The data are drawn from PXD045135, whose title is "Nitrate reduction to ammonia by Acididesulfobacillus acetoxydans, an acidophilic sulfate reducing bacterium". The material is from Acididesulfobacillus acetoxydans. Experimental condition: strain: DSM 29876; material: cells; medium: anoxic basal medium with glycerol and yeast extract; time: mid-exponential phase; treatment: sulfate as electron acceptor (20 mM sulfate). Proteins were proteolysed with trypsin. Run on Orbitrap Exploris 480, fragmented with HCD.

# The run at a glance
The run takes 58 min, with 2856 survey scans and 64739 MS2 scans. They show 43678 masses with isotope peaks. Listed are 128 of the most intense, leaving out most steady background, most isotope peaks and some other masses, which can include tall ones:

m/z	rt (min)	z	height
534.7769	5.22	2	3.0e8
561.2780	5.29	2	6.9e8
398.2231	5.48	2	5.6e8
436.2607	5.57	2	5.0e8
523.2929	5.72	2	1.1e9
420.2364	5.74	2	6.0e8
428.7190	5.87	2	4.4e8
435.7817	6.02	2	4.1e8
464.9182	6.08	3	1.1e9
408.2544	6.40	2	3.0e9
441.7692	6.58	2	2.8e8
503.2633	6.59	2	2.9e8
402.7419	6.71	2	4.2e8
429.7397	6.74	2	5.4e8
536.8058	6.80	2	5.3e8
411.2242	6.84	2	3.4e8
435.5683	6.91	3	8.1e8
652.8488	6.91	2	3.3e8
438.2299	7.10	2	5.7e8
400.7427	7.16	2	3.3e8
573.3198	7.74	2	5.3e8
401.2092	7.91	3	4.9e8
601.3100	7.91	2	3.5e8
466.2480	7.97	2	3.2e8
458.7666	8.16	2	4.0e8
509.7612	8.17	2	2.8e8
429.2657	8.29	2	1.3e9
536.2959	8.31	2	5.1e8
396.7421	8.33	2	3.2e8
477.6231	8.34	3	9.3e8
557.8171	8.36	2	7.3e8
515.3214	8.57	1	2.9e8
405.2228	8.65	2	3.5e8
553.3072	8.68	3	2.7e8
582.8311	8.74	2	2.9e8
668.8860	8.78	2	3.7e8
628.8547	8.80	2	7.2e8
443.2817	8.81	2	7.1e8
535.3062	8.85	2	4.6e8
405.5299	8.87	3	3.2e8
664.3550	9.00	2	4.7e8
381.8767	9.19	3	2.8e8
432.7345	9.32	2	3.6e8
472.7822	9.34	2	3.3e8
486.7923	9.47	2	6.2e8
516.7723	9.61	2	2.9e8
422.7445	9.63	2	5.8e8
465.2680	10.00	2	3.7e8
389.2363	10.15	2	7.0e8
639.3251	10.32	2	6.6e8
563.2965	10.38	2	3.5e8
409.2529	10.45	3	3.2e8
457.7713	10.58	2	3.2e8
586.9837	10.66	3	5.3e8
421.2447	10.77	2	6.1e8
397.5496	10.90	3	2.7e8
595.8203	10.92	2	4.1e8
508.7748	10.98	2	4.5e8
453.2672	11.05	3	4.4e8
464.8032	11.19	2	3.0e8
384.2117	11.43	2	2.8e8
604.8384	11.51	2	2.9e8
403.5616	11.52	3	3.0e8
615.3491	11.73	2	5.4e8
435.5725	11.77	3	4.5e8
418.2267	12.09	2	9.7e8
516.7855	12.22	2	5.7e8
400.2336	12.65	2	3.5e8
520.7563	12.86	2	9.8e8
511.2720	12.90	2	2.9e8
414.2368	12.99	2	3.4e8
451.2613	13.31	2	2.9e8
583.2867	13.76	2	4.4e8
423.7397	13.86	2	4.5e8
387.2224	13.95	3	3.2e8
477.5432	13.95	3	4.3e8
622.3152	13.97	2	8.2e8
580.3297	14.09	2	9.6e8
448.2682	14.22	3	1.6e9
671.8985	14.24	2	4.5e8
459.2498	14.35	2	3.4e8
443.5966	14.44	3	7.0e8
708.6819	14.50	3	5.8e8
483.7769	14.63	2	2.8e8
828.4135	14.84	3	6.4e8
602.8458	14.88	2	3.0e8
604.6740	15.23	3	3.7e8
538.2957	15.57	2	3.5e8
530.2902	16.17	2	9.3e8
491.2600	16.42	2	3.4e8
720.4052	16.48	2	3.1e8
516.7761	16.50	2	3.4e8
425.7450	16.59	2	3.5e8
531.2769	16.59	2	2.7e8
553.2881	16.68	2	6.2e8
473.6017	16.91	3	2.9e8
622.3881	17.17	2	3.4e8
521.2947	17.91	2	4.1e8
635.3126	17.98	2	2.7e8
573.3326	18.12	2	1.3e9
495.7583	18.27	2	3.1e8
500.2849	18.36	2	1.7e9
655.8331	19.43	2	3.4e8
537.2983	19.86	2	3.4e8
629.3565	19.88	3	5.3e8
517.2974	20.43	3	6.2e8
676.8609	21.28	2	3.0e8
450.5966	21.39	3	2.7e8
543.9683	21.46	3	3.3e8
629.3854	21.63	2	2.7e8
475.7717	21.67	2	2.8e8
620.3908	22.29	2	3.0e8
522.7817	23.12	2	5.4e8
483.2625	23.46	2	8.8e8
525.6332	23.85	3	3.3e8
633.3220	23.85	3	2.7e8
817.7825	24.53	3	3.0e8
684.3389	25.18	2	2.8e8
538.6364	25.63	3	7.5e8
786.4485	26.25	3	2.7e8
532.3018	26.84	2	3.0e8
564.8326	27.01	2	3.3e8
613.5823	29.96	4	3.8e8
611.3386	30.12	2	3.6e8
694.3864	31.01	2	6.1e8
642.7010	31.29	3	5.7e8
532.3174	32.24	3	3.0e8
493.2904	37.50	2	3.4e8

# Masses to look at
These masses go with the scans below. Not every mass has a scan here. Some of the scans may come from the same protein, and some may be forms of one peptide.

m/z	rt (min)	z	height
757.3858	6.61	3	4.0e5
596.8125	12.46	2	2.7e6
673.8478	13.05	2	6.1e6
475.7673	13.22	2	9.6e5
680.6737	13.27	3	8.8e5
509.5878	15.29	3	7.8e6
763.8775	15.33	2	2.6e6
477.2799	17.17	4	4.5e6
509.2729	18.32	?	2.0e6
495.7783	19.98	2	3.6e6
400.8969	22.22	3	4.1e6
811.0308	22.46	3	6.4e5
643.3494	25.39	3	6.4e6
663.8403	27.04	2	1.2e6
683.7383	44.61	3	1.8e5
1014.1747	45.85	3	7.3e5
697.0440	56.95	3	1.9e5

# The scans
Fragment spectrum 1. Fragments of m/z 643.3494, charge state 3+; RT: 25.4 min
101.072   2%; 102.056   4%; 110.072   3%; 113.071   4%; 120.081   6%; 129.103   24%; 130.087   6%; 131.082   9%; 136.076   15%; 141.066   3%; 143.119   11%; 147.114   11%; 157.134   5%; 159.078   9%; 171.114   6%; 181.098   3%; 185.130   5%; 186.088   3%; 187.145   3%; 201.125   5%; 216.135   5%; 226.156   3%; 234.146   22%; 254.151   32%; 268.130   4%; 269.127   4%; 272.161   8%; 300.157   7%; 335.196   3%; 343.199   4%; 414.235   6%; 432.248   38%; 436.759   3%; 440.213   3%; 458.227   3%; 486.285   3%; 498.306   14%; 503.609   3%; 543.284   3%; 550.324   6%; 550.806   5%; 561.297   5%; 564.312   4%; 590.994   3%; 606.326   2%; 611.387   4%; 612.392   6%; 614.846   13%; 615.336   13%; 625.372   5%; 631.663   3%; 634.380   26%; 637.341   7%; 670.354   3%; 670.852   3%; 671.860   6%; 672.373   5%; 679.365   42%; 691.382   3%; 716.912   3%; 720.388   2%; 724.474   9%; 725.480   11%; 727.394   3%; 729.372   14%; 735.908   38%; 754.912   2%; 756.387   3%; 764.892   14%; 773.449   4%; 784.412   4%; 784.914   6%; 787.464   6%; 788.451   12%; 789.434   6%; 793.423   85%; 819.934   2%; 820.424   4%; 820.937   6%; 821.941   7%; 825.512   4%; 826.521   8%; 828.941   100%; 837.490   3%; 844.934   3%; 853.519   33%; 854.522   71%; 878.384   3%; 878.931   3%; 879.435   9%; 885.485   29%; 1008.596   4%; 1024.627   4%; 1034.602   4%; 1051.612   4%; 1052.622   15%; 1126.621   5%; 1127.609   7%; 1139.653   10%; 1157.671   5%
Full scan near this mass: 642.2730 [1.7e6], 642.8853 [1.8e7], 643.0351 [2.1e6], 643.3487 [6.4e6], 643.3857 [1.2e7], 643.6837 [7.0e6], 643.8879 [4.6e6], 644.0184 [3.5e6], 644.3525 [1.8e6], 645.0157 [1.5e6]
Peak annotations: 101.072 (imm. Q), 102.056 (imm. E), 129.103 (y1-H2O), 130.087 (y1-NH3), 131.082 (a2), 141.066 (b2-H2O), 147.114 (y1), 157.134 (int. LA-CO), 159.078 (b2), 185.130 (int. LA), 254.151 (b3-H2O), 272.161 (b3), 300.157 (int. LAD), 343.199 (b4), 436.759 (y7 2+), 440.213 (b5-H2O), 458.227 (b5), 550.324 (y9 2+), 606.326 (y10-NH3 2+), 614.846 (y10 2+), 637.341 (prec-H2O 3+), 670.852 (b12 2+), 679.365 (y11 2+), 727.394 (y12-NH3 2+), 735.908 (y12 2+), 784.412 (y13-H2O 2+), 784.914 (y13-NH3 2+), 793.423 (y13 2+), 819.934 (y14-H2O 2+), 820.424 (y14-NH3 2+), 828.941 (y14 2+), 885.485 (y15 2+)
Likeliest peptide: GTLADIEEQVQREGVRK, probability 0.99
Source protein: Cobalt-precorrin-4 C(11)-methyltransferase (DEACI_2575, A0A8S0WPG7)
Probable co-eluting peptide: RLIDILEPTSK, charge 2, m/z 642.88; its peaks: 234.146 (y2), 335.196 (y3), 432.248 (y4), 498.306 (b4), 611.387 (b5), 724.474 (b6), 787.464 (y7), 853.519 (b7)

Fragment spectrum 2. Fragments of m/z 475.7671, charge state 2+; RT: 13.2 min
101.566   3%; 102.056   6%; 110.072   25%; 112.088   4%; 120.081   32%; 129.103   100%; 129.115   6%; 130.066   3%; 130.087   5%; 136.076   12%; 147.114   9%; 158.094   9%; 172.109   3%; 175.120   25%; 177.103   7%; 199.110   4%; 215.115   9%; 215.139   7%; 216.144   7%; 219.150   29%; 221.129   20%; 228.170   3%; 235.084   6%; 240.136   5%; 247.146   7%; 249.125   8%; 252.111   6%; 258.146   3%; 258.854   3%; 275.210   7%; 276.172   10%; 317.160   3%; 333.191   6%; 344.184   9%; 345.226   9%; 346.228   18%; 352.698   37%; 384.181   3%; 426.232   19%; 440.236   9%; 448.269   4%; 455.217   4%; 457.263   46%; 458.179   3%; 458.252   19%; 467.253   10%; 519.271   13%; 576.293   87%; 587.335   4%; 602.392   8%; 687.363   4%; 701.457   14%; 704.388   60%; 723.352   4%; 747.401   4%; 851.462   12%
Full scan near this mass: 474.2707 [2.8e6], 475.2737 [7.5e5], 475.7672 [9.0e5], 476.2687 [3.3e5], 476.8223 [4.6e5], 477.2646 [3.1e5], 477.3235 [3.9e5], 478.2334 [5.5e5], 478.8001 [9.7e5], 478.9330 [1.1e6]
Peak annotations: 112.088 (imm. R-NH3), 120.081 (imm. F), 129.115 (imm. R), 158.094 (y1-NH3), 175.120 (y1), 219.150 (a2), 247.146 (b2), 276.172 (int. FK), 333.191 (y3), 344.184 (b6-H2O 2+), 352.698 (y6 2+), 426.232 (y7 2+), 467.253 (prec-NH3 2+), 519.271 (y4), 576.293 (y5), 687.363 (b6-H2O), 704.388 (y6), 851.462 (y7)
Likeliest peptide: VFKGWSAR, probability 0.99
Source protein: Transposase IS200 like (DEACI_0926, A0A8S0WM01)

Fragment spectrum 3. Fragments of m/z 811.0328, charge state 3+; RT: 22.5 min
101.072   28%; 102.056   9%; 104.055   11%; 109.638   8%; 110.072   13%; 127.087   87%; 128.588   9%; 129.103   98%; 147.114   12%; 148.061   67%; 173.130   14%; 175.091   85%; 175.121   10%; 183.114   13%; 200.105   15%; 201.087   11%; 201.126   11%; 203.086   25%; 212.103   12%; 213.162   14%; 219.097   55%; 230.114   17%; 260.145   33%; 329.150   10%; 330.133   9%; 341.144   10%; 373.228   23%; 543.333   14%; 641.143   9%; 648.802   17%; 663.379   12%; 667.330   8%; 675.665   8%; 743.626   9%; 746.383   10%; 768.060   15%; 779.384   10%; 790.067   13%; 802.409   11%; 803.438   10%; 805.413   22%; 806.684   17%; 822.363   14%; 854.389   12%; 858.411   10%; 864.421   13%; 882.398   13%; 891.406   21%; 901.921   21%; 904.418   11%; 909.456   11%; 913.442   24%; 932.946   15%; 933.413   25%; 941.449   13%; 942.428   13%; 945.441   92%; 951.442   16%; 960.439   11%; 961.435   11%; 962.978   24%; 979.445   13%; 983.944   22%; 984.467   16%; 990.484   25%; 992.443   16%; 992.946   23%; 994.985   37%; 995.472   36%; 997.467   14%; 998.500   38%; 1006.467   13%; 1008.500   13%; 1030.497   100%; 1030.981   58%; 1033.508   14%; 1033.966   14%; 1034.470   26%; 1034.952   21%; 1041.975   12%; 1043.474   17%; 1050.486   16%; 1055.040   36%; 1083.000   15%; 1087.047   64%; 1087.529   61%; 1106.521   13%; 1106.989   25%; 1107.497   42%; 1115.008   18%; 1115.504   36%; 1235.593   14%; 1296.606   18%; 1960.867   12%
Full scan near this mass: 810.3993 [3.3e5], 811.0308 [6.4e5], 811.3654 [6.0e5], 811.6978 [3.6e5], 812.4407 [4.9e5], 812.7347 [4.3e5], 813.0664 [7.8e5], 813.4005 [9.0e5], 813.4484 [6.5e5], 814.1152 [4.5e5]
Peak annotations: 101.072 (imm. Q), 102.056 (imm. E), 104.055 (imm. M), 148.061 (y1), 175.091 (a2), 201.087 (y2-H2O), 203.086 (b2), 212.103 (int. GPG), 219.097 (y2), 329.150 (y3-H2O), 330.133 (y3-NH3), 822.363 (b15 2+), 864.421 (b8), 951.442 (a9), 961.435 (b9-H2O), 979.445 (b9), 983.944 (b19-NH3 2+), 992.443 (b19 2+), 992.946 (b19 2+ iso1), 1033.966 (b20-H2O 2+), 1034.470 (b20-NH3 2+), 1050.486 (b10), 1083.000 (y21-CH4SO 2+), 1106.989 (b21 2+), 1107.497 (b11), 1115.008 (y21 2+), 1115.504 (y21 2+ iso1), 1235.593 (b12)
Likeliest peptide: AMGGYDLRDAGKFM[+15.9949]NGPGETQAE, probability 0.90
Source protein: Molybdopterin molybdenumtransferase (DEACI_1417, A0A8S0W7T0)

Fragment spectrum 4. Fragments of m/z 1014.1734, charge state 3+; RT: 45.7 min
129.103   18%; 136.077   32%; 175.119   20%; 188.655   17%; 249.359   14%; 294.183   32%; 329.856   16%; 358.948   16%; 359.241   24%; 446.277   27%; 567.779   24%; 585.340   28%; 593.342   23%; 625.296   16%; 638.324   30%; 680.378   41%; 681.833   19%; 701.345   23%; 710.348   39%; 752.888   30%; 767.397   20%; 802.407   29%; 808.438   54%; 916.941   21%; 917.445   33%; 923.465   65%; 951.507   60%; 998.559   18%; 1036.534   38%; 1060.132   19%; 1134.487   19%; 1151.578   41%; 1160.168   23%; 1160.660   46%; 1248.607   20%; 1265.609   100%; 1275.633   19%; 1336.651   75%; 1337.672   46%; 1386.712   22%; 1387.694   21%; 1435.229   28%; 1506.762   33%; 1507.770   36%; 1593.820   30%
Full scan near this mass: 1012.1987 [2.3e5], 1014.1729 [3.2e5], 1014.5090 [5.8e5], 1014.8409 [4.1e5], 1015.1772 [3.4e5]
Peak annotations: 136.077 (imm. Y), 175.119 (y1), 294.183 (int. PPV), 359.241 (y3), 446.277 (y4), 567.779 (y10-NH3 2+), 585.340 (int. PPVYK), 593.342 (y5), 680.378 (y6), 808.438 (y7), 923.465 (y8), 951.507 (b9-H2O), 1036.534 (y9), 1151.578 (y10), 1248.607 (y11-NH3), 1265.609 (y11), 1336.651 (y12), 1337.672 (y24 2+), 1506.762 (y14), 1507.770 (y14 iso1)
Likeliest peptide: ATPPVYKPDDSYLSGLANDLDQSFSALR, probability 0.90
Source protein: HD/PDEase domain protein (DEACI_1275, A0A8S0VYY6)

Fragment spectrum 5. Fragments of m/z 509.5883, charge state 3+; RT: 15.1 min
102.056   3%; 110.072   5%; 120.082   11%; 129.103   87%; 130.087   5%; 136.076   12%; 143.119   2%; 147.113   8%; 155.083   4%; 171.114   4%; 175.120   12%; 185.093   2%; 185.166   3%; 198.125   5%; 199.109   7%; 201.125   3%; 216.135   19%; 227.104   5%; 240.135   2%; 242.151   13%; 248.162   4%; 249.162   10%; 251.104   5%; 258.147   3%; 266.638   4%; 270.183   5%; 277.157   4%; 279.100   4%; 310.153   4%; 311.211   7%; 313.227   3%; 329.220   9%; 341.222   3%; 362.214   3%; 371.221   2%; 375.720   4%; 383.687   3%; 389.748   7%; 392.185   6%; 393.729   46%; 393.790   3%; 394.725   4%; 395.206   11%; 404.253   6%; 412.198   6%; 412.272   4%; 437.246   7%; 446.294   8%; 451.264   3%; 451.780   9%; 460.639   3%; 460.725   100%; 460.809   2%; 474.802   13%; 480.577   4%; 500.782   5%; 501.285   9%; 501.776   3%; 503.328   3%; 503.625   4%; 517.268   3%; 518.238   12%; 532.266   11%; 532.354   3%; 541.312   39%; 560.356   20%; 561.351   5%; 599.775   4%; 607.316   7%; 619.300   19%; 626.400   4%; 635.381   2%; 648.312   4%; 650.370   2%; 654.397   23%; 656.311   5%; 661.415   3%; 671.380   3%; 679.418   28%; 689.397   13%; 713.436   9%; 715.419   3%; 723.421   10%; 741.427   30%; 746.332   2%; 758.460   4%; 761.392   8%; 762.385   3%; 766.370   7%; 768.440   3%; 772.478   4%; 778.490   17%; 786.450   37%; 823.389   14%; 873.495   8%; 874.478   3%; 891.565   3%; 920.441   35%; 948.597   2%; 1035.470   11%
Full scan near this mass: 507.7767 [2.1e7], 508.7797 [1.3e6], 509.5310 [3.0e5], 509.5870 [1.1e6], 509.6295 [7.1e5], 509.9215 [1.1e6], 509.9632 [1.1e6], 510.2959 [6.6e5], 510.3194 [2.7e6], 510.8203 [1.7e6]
Peak annotations: 110.072 (imm. H), 120.082 (imm. F), 136.076 (imm. Y), 175.120 (y1), 198.125 (b2-H2O), 199.109 (b2-NH3), 216.135 (b2), 266.638 (y4 2+), 310.153 (y5 2+), 311.211 (b3-H2O), 329.220 (b3), 383.687 (y6 2+), 392.185 (int. LYD), 395.206 (y3), 412.198 (y7 2+), 460.725 (y8 2+), 480.577 (y12 3+), 518.238 (y9 2+), 532.266 (y4), 599.775 (y10 2+), 607.316 (b5), 619.300 (y5), 656.311 (y11 2+), 761.392 (b7), 766.370 (y6), 823.389 (y7), 920.441 (y8), 1035.470 (y9)
Likeliest peptide: SKLYDPGFSHGYR, probability 0.99
Source protein: Cobalt-precorrin-4 C(11)-methyltransferase (DEACI_2575, A0A8S0WPG7)
Probable co-eluting peptide: AGLVFKGVTK, charge 2, m/z 510.32; its peaks: 147.113 (y1), 242.151 (b3), 248.162 (y2), 341.222 (b4), 404.253 (y4), 679.418 (y6), 772.478 (b8), 778.490 (y7), 891.565 (y8), 948.597 (y9)

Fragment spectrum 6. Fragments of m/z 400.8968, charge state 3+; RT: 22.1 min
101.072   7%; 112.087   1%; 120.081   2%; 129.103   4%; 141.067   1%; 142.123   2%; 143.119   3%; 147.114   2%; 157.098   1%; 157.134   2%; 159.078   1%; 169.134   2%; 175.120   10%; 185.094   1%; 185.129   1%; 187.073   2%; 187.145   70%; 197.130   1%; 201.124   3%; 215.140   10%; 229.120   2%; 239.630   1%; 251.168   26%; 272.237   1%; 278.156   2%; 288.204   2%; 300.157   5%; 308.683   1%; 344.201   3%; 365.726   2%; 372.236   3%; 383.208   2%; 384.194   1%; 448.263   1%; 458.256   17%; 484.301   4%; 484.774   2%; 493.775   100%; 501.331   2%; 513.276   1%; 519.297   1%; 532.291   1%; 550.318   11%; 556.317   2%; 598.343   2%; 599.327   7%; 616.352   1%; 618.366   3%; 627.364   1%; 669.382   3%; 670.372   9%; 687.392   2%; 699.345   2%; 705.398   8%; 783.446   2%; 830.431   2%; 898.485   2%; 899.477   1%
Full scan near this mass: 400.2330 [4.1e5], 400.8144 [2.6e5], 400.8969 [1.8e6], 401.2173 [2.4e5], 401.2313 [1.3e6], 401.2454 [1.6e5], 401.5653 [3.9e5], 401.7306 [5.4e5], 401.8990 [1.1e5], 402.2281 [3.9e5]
Peak annotations: 112.087 (imm. R-NH3), 157.134 (int. LA-CO), 159.078 (int. AD-CO), 175.120 (y1), 185.129 (int. LA), 187.073 (int. AD), 187.145 (a2), 197.130 (b2-H2O), 201.124 (int. DL-CO), 215.140 (b2), 229.120 (int. DL), 251.168 (y4 2+), 288.204 (y2), 300.157 (int. LAD), 308.683 (y5 2+), 344.201 (y6 2+), 458.256 (y8 2+), 484.301 (y4-NH3), 484.774 (y9-H2O 2+), 493.775 (y9 2+), 501.331 (y4), 550.318 (y10 2+), 598.343 (y5-H2O), 599.327 (y5-NH3), 616.352 (y5), 669.382 (y6-H2O), 670.372 (y6-NH3), 687.392 (y6), 783.446 (y7-NH3), 898.485 (y8-NH3)
Likeliest peptide: TLADLADGRLR, probability 0.99
Source protein: Molybdopterin molybdenumtransferase (DEACI_1417, A0A8S0W7T0)

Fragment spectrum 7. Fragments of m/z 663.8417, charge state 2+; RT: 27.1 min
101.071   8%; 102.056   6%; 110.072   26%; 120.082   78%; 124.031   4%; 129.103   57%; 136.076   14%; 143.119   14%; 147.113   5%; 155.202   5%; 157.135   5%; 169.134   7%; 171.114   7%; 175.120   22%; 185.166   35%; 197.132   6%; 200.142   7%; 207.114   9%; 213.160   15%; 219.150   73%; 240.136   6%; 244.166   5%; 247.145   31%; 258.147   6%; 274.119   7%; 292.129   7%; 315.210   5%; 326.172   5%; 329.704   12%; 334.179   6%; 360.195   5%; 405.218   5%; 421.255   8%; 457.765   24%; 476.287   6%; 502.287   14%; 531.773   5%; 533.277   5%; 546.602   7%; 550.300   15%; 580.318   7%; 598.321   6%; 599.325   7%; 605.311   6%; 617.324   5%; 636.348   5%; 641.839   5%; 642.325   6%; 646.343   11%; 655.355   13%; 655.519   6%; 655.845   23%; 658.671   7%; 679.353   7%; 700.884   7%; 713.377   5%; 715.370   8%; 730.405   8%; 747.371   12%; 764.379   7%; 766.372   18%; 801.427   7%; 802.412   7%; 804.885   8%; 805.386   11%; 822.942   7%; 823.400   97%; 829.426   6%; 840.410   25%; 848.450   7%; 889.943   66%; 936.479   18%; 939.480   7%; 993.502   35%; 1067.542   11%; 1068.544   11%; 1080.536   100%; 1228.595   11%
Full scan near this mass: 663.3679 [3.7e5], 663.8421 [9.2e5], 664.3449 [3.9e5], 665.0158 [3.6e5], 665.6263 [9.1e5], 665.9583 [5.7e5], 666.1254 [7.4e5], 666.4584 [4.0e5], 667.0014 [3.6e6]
Peak annotations: 102.056 (imm. E), 120.082 (imm. F), 143.119 (int. GL-CO), 171.114 (int. GL), 175.120 (y1), 219.150 (a2), 240.136 (int. SGL-H2O), 247.145 (b2), 258.147 (int. SGL), 274.119 (int. FSG-H2O), 292.129 (int. FSG), 334.179 (b3), 405.218 (int. FSGL), 421.255 (y3), 531.773 (y10-H2O 2+), 533.277 (y4-NH3), 550.300 (y4), 679.353 (y5), 766.372 (y6), 805.386 (y7-H2O), 823.400 (y7), 936.479 (y8), 993.502 (y9), 1080.536 (y10)
Likeliest peptide: VFSGLGSEEFVR, probability 0.99
Source protein: Molybdopterin molybdenumtransferase (DEACI_1417, A0A8S0W7T0)

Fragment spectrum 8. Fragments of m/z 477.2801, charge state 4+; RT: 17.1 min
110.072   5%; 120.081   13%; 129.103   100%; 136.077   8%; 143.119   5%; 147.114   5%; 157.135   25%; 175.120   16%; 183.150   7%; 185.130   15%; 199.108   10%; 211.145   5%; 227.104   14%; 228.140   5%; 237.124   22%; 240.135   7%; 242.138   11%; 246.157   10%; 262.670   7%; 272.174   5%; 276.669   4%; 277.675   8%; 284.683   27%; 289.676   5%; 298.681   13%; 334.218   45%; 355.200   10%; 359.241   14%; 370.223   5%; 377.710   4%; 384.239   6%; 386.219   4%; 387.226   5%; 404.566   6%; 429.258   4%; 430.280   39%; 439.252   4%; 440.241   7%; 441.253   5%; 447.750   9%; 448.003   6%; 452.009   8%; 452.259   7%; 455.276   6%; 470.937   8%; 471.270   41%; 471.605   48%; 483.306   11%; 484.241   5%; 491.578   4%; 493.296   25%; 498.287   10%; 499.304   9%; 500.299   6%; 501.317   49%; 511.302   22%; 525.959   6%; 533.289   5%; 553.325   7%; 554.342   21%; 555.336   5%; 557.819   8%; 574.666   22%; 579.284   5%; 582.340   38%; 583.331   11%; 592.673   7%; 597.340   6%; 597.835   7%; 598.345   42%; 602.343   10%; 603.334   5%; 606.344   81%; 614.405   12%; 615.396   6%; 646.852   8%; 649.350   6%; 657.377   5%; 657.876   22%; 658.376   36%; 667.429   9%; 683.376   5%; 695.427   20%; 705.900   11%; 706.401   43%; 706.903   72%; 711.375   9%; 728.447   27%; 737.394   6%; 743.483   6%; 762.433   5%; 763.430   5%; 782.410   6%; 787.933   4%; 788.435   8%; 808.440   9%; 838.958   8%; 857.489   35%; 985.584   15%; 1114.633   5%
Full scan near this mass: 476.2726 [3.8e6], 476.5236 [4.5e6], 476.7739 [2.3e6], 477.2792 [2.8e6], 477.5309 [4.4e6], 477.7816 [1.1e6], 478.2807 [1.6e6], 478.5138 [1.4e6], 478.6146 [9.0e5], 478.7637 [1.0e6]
Peak annotations: 157.135 (a2), 175.120 (y1), 185.130 (b2), 246.157 (y2), 289.676 (b6-H2O 2+), 298.681 (b6 2+), 355.200 (int. PEK), 359.241 (y3), 386.219 (int. AGRT), 404.566 (y11 3+), 430.280 (y4), 452.259 (b9-H2O 2+), 484.241 (int. PEKE), 493.296 (y9 2+), 499.304 (b5), 501.317 (y5), 557.819 (y10 2+), 574.666 (y16 3+), 597.340 (y11-H2O 2+), 597.835 (y11-NH3 2+), 598.345 (y17 3+), 606.344 (y11 2+), 614.405 (y6), 646.852 (b12 2+), 667.429 (a7), 695.427 (b7), 711.375 (int. PEKENL), 728.447 (y7), 857.489 (y8), 985.584 (y9), 1114.633 (y10)
Likeliest peptide: LAGRTPVPEKENLAALAR, probability 0.99
Source protein: Cobalt-precorrin-4 C(11)-methyltransferase (DEACI_2575, A0A8S0WPG7)
Probable co-eluting peptide: GIVHGAGGLLLQHR, charge 3, m/z 476.61; its peaks: 440.241 (y3), 553.325 (y4), 649.350 (b8), 762.433 (b9)

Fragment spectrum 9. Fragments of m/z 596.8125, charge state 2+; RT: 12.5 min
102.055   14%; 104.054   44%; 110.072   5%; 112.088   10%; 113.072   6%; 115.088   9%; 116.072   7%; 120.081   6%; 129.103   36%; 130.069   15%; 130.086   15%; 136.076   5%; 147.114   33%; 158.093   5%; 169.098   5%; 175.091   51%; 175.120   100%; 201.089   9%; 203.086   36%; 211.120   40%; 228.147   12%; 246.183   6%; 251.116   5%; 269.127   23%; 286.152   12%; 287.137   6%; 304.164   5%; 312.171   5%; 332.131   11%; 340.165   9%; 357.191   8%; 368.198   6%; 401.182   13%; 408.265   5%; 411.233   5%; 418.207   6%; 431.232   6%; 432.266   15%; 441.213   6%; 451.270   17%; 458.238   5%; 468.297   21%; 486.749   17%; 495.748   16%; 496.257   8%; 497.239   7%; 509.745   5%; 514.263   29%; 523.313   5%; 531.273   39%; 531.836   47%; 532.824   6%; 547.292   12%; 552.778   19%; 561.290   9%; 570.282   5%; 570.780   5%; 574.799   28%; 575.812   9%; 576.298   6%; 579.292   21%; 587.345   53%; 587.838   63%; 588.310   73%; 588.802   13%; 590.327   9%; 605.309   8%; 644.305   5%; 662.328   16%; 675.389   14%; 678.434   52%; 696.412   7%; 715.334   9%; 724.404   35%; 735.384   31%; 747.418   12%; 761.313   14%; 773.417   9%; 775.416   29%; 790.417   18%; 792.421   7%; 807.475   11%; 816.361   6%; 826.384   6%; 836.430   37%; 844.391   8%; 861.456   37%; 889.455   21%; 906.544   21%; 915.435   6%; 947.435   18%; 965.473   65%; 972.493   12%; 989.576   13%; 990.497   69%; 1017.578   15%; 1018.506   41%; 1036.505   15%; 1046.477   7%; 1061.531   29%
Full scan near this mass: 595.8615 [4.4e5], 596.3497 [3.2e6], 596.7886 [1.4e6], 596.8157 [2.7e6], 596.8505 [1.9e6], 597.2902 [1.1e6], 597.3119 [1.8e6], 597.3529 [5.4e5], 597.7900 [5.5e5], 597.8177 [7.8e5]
Peak annotations: 102.055 (imm. E), 112.088 (imm. R-NH3), 120.081 (imm. F), 158.093 (y1-NH3), 175.120 (y1), 211.120 (b2-NH3), 228.147 (b2), 286.152 (y2-H2O), 287.137 (y2-NH3), 304.164 (y2), 340.165 (b3-NH3), 357.191 (b3), 368.198 (y6 2+), 401.182 (y3-NH3), 418.207 (y3), 441.213 (b4-NH3), 458.238 (b4), 514.263 (y4-NH3), 552.778 (y9-NH3 2+), 561.290 (y9 2+), 588.310 (y5), 605.309 (b5), 662.328 (b6), 735.384 (y6), 747.418 (a7), 775.416 (b7), 836.430 (y7), 889.455 (b8), 965.473 (y8), 1018.506 (b9)
Likeliest peptide: ARETFGLNER, probability 0.99
Source protein: Molybdopterin molybdenumtransferase (DEACI_1417, A0A8S0W7T0)
Probable co-eluting peptide: MAEADKDWVK, charge 2, m/z 596.79; its peaks: 147.114 (y1), 203.086 (b2), 246.183 (y2), 332.131 (b3), 432.266 (y3), 547.292 (y4), 675.389 (y5), 761.313 (b7), 790.417 (y6), 861.456 (y7), 990.497 (y8), 1061.531 (y9)

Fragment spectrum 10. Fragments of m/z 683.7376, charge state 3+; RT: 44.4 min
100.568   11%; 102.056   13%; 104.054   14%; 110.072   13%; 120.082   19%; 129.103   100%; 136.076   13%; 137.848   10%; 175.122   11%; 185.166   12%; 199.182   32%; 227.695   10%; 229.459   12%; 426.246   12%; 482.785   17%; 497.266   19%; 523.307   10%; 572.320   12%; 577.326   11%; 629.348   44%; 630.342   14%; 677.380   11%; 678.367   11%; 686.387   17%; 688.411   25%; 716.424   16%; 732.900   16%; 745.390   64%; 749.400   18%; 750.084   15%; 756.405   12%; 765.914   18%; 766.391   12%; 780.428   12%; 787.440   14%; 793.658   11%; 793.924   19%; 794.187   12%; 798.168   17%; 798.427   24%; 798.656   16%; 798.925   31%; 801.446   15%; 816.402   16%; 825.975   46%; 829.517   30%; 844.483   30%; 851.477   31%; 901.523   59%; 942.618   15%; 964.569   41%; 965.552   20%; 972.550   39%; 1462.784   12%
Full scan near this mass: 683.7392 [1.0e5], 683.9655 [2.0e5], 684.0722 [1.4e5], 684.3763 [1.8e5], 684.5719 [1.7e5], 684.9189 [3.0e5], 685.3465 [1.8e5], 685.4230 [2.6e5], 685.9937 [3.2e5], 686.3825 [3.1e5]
Peak annotations: 102.056 (imm. E), 175.122 (y1), 426.246 (b8 2+), 482.785 (b9 2+), 688.411 (y6), 780.428 (b7), 787.440 (b16-H2O 2+), 844.483 (y8), 851.477 (b8), 901.523 (y9), 964.569 (b9), 972.550 (y10)
Likeliest peptide: LRPQDLGALLAGGVTELAVR, probability 0.90
Source protein: Molybdopterin molybdenumtransferase (DEACI_1417, A0A8S0W7T0)

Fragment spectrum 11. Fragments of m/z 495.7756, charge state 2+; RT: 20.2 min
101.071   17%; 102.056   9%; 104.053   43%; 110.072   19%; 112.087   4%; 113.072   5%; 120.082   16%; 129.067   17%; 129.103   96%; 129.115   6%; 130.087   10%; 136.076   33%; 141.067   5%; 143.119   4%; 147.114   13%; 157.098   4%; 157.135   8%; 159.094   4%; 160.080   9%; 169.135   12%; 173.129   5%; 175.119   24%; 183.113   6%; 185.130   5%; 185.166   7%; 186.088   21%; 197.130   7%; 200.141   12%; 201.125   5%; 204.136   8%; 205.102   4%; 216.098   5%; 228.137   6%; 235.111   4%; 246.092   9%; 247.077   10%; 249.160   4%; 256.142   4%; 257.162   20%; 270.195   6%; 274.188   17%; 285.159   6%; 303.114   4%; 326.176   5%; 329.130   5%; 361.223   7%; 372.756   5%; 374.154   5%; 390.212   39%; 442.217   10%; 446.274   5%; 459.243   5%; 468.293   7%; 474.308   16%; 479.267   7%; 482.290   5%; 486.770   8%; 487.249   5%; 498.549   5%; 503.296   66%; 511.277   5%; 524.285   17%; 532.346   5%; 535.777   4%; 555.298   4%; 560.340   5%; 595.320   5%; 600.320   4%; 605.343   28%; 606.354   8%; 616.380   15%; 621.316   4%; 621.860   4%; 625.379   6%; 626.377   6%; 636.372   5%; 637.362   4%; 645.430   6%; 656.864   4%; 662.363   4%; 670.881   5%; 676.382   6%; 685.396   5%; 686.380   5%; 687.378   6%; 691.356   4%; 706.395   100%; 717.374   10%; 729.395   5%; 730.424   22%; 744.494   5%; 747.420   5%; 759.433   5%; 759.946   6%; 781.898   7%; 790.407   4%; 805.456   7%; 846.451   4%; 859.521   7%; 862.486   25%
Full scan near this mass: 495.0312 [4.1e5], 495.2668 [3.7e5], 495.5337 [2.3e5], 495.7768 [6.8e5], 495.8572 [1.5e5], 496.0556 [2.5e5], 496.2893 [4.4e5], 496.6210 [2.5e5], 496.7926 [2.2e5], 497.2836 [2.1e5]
Peak annotations: 101.071 (a2), 104.053 (imm. M), 112.087 (imm. R-NH3), 129.067 (b2), 129.115 (imm. R), 175.119 (y1), 186.088 (b3), 228.137 (int. AGV), 257.162 (y2-NH3), 274.188 (y2), 285.159 (b4), 474.308 (y4), 486.770 (prec-H2O 2+), 605.343 (y5), 706.395 (y6), 717.374 (b8), 805.456 (y7), 862.486 (y8)
Likeliest peptide: GAGVTMSLVR, probability 0.99
Source protein: Molybdopterin molybdenumtransferase (DEACI_1417, A0A8S0W7T0)

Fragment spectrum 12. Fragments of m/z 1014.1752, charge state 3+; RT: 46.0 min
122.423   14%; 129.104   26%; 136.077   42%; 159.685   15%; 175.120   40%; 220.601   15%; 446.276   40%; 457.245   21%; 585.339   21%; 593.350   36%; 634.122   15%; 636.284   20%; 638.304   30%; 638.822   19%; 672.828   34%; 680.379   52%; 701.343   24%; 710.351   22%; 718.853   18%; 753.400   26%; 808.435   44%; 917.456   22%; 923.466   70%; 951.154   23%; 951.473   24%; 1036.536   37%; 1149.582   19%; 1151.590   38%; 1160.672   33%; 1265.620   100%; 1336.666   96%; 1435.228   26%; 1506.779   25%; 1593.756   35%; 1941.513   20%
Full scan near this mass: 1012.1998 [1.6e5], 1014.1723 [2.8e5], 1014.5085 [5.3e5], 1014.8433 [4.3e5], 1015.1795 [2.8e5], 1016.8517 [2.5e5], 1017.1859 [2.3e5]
The same precursor as scan 4 and at about the same time. The peaks in common include that scan's y6, y7, y8, y9, y10, y11, y12 and y14.
Peak annotations: 136.077 (imm. Y), 175.120 (y1), 446.276 (y4), 457.245 (int. PPVY), 593.350 (y5), 680.379 (y6), 808.435 (y7), 923.466 (y8), 1036.536 (y9), 1151.590 (y10), 1265.620 (y11), 1336.666 (y12), 1506.779 (y14)
Likeliest peptide: ATPPVYKPDDSYLSGLANDLDQSFSALR, probability 0.90
Source protein: HD/PDEase domain protein (DEACI_1275, A0A8S0VYY6)

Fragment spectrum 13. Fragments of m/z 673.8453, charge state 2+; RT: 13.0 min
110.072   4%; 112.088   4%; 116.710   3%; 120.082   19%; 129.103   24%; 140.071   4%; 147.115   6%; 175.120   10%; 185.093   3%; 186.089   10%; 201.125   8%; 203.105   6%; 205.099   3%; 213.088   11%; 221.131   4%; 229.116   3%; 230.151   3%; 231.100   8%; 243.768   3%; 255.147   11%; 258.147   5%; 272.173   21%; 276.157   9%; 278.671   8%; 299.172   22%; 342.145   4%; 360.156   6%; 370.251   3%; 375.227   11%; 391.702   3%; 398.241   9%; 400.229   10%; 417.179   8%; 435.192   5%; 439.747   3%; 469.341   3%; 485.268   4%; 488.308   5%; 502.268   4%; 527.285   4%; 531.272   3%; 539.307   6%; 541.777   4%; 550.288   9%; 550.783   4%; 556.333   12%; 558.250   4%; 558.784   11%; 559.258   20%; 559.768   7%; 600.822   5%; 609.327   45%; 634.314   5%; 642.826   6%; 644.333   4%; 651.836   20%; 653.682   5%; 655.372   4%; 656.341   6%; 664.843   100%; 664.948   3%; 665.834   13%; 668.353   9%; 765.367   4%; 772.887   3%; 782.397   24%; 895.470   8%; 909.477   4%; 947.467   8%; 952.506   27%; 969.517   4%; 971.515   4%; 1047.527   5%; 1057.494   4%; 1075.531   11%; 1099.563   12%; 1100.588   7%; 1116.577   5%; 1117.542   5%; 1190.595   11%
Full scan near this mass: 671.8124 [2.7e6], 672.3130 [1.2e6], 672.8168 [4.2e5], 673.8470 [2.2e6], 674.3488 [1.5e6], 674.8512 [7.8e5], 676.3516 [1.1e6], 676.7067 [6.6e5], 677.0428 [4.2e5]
Peak annotations: 112.088 (imm. R-NH3), 120.082 (imm. F), 175.120 (y1), 203.105 (a2), 205.099 (int. FG), 213.088 (b2-H2O), 231.100 (b2), 255.147 (y2-NH3), 272.173 (y2), 360.156 (b3-H2O), 391.702 (y6-NH3 2+), 400.229 (y3), 417.179 (b4-H2O), 435.192 (b4), 485.268 (y8 2+), 539.307 (y4-NH3), 550.288 (y9-NH3 2+), 556.333 (y4), 600.822 (y10-NH3 2+), 609.327 (y10 2+), 664.843 (prec-H2O 2+), 668.353 (y5-NH3), 782.397 (y6-NH3), 895.470 (y7-NH3), 947.467 (b8), 952.506 (y8-NH3), 969.517 (y8), 1047.527 (a9), 1057.494 (b9-H2O), 1075.531 (b9), 1099.563 (y9-NH3), 1116.577 (y9)
Likeliest peptide: ETFGLNERQPR, probability 0.99
Source protein: Molybdopterin molybdenumtransferase (DEACI_1417, A0A8S0W7T0)

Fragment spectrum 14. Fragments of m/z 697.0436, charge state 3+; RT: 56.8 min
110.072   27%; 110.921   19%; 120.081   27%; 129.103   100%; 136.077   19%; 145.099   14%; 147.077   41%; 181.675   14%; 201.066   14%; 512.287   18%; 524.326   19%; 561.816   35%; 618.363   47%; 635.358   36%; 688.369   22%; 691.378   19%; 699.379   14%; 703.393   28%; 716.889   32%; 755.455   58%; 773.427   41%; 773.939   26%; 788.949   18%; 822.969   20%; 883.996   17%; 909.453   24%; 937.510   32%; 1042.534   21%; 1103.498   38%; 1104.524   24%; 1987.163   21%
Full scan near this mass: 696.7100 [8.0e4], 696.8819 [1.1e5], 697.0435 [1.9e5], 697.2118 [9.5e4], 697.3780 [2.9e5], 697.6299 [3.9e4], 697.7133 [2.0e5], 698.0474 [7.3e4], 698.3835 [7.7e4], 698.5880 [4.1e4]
Peak annotations: no assignments
Likeliest peptide: none found

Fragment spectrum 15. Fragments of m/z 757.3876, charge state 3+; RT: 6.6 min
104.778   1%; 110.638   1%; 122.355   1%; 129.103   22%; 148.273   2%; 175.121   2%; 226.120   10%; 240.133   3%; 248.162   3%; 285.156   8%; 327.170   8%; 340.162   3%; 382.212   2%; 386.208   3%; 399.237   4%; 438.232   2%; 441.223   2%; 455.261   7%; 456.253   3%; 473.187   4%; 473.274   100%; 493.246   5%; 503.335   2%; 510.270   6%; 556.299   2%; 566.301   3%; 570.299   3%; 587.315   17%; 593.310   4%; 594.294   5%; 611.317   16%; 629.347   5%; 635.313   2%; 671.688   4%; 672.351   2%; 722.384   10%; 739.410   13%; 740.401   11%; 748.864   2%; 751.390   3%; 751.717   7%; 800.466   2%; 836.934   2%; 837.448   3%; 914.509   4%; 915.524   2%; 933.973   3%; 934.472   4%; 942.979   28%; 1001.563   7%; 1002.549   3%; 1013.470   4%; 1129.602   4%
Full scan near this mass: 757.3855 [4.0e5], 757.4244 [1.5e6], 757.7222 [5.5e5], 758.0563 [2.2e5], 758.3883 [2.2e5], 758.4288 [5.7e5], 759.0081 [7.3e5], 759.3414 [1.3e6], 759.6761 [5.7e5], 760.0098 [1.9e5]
Peak annotations: 175.121 (y1), 226.120 (int. GPA), 386.208 (b4), 503.335 (y4), 556.299 (y11-H2O 2+), 629.347 (y12 2+), 635.313 (b13 2+), 671.688 (y20 3+), 722.384 (y14 2+), 751.390 (prec-H2O 3+), 751.717 (prec-NH3 3+), 800.466 (y7), 836.934 (y17 2+), 914.509 (y9), 933.973 (y19-H2O 2+), 934.472 (y19-NH3 2+), 942.979 (y19 2+), 1013.470 (b11), 1129.602 (y11)
Likeliest peptide: AGEKPDGTAADKQSGGPAEKISR, probability 0.90
Source protein: HD/PDEase domain protein (DEACI_1275, A0A8S0VYY6)

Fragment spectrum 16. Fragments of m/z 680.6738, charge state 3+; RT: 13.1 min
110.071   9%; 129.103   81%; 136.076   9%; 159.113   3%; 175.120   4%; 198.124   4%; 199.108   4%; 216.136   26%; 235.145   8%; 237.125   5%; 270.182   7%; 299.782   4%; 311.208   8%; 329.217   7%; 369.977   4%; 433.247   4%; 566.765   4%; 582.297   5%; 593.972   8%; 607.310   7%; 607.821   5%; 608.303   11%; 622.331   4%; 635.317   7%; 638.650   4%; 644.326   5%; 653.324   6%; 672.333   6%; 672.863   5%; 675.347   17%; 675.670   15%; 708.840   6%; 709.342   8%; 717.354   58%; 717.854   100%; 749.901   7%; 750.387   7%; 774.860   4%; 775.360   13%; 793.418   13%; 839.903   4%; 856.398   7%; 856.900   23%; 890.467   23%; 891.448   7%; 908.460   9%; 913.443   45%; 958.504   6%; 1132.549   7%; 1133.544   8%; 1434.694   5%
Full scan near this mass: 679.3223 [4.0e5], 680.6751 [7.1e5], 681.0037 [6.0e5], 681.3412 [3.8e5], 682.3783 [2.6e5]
Compared with scan 5, the neutral mass is about 513.26 Da heavier. Shared peaks include scan 5's b2, b3 and b5. Shifted by that mass, divided by the ion's charge: scan 5's y8 2+ to 717.354 (y13 2+ here), y9 2+ to 774.860 (y14 2+ here), y10 2+ to 856.398 (y15 2+ here).
Peak annotations: 110.071 (imm. H), 136.076 (imm. Y), 198.124 (b2-H2O), 199.108 (b2-NH3), 216.136 (b2), 311.208 (b3-H2O), 329.217 (b3), 566.765 (b10 2+), 607.310 (b5), 708.840 (y13-NH3 2+), 709.342 (y13-NH3 2+ iso1), 717.354 (y13 2+), 717.854 (y13 2+ iso1), 774.860 (y14 2+), 856.398 (y15 2+), 891.448 (y8-NH3), 908.460 (b8), 1132.549 (b10), 1133.544 (b10 iso1)
Likeliest peptide: SKLYDPGFSHGYRQGKAE, probability 0.90
Source protein: Cobalt-precorrin-4 C(11)-methyltransferase (DEACI_2575, A0A8S0WPG7)

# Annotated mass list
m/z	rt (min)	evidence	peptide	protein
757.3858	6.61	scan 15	AGEKPDGTAADKQSGGPAEKISR	HD/PDEase domain protein (A0A8S0VYY6)
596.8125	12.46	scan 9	ARETFGLNER	Molybdopterin molybdenumtransferase (A0A8S0W7T0)
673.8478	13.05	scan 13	ETFGLNERQPR	Molybdopterin molybdenumtransferase (A0A8S0W7T0)
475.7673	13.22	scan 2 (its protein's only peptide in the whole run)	VFKGWSAR	Transposase IS200 like (A0A8S0WM01) (rests on one peptide)
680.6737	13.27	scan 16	SKLYDPGFSHGYRQGKAE	Cobalt-precorrin-4 C(11)-methyltransferase (A0A8S0WPG7)
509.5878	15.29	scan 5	SKLYDPGFSHGYR	Cobalt-precorrin-4 C(11)-methyltransferase (A0A8S0WPG7)
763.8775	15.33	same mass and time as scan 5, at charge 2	SKLYDPGFSHGYR	Cobalt-precorrin-4 C(11)-methyltransferase (A0A8S0WPG7)
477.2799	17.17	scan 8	LAGRTPVPEKENLAALAR	Cobalt-precorrin-4 C(11)-methyltransferase (A0A8S0WPG7)
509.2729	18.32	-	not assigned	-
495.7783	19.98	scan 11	GAGVTMSLVR	Molybdopterin molybdenumtransferase (A0A8S0W7T0)
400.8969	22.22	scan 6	TLADLADGRLR	Molybdopterin molybdenumtransferase (A0A8S0W7T0)
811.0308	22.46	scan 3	AMGGYDLRDAGKFM[+15.9949]NGPGETQAE	Molybdopterin molybdenumtransferase (A0A8S0W7T0)
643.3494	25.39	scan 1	GTLADIEEQVQREGVRK	Cobalt-precorrin-4 C(11)-methyltransferase (A0A8S0WPG7)
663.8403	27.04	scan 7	VFSGLGSEEFVR	Molybdopterin molybdenumtransferase (A0A8S0W7T0)
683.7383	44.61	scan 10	LRPQDLGALLAGGVTELAVR	Molybdopterin molybdenumtransferase (A0A8S0W7T0)
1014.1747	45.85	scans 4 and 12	ATPPVYKPDDSYLSGLANDLDQSFSALR	HD/PDEase domain protein (A0A8S0VYY6)
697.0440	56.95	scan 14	not assigned	-

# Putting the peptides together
- Scans 1, 5, 8 and 16: 4 peptides of Cobalt-precorrin-4 C(11)-methyltransferase (DEACI_2575, A0A8S0WPG7). These scans cover residues 140-157, 204-220 and 237-254 of its 254 residues.
- Scans 3, 6, 7, 9, 10, 11 and 13: 7 peptides of Molybdopterin molybdenumtransferase (DEACI_1417, A0A8S0W7T0). These scans cover residues 69-81, 151-170, 333-344, 362-371, 504-514 and 621-643 of its 643 residues.
- Scans 4, 12 and 15: 2 peptides of HD/PDEase domain protein (DEACI_1275, A0A8S0VYY6). These scans cover residues 72-99 and 737-759 of its 772 residues.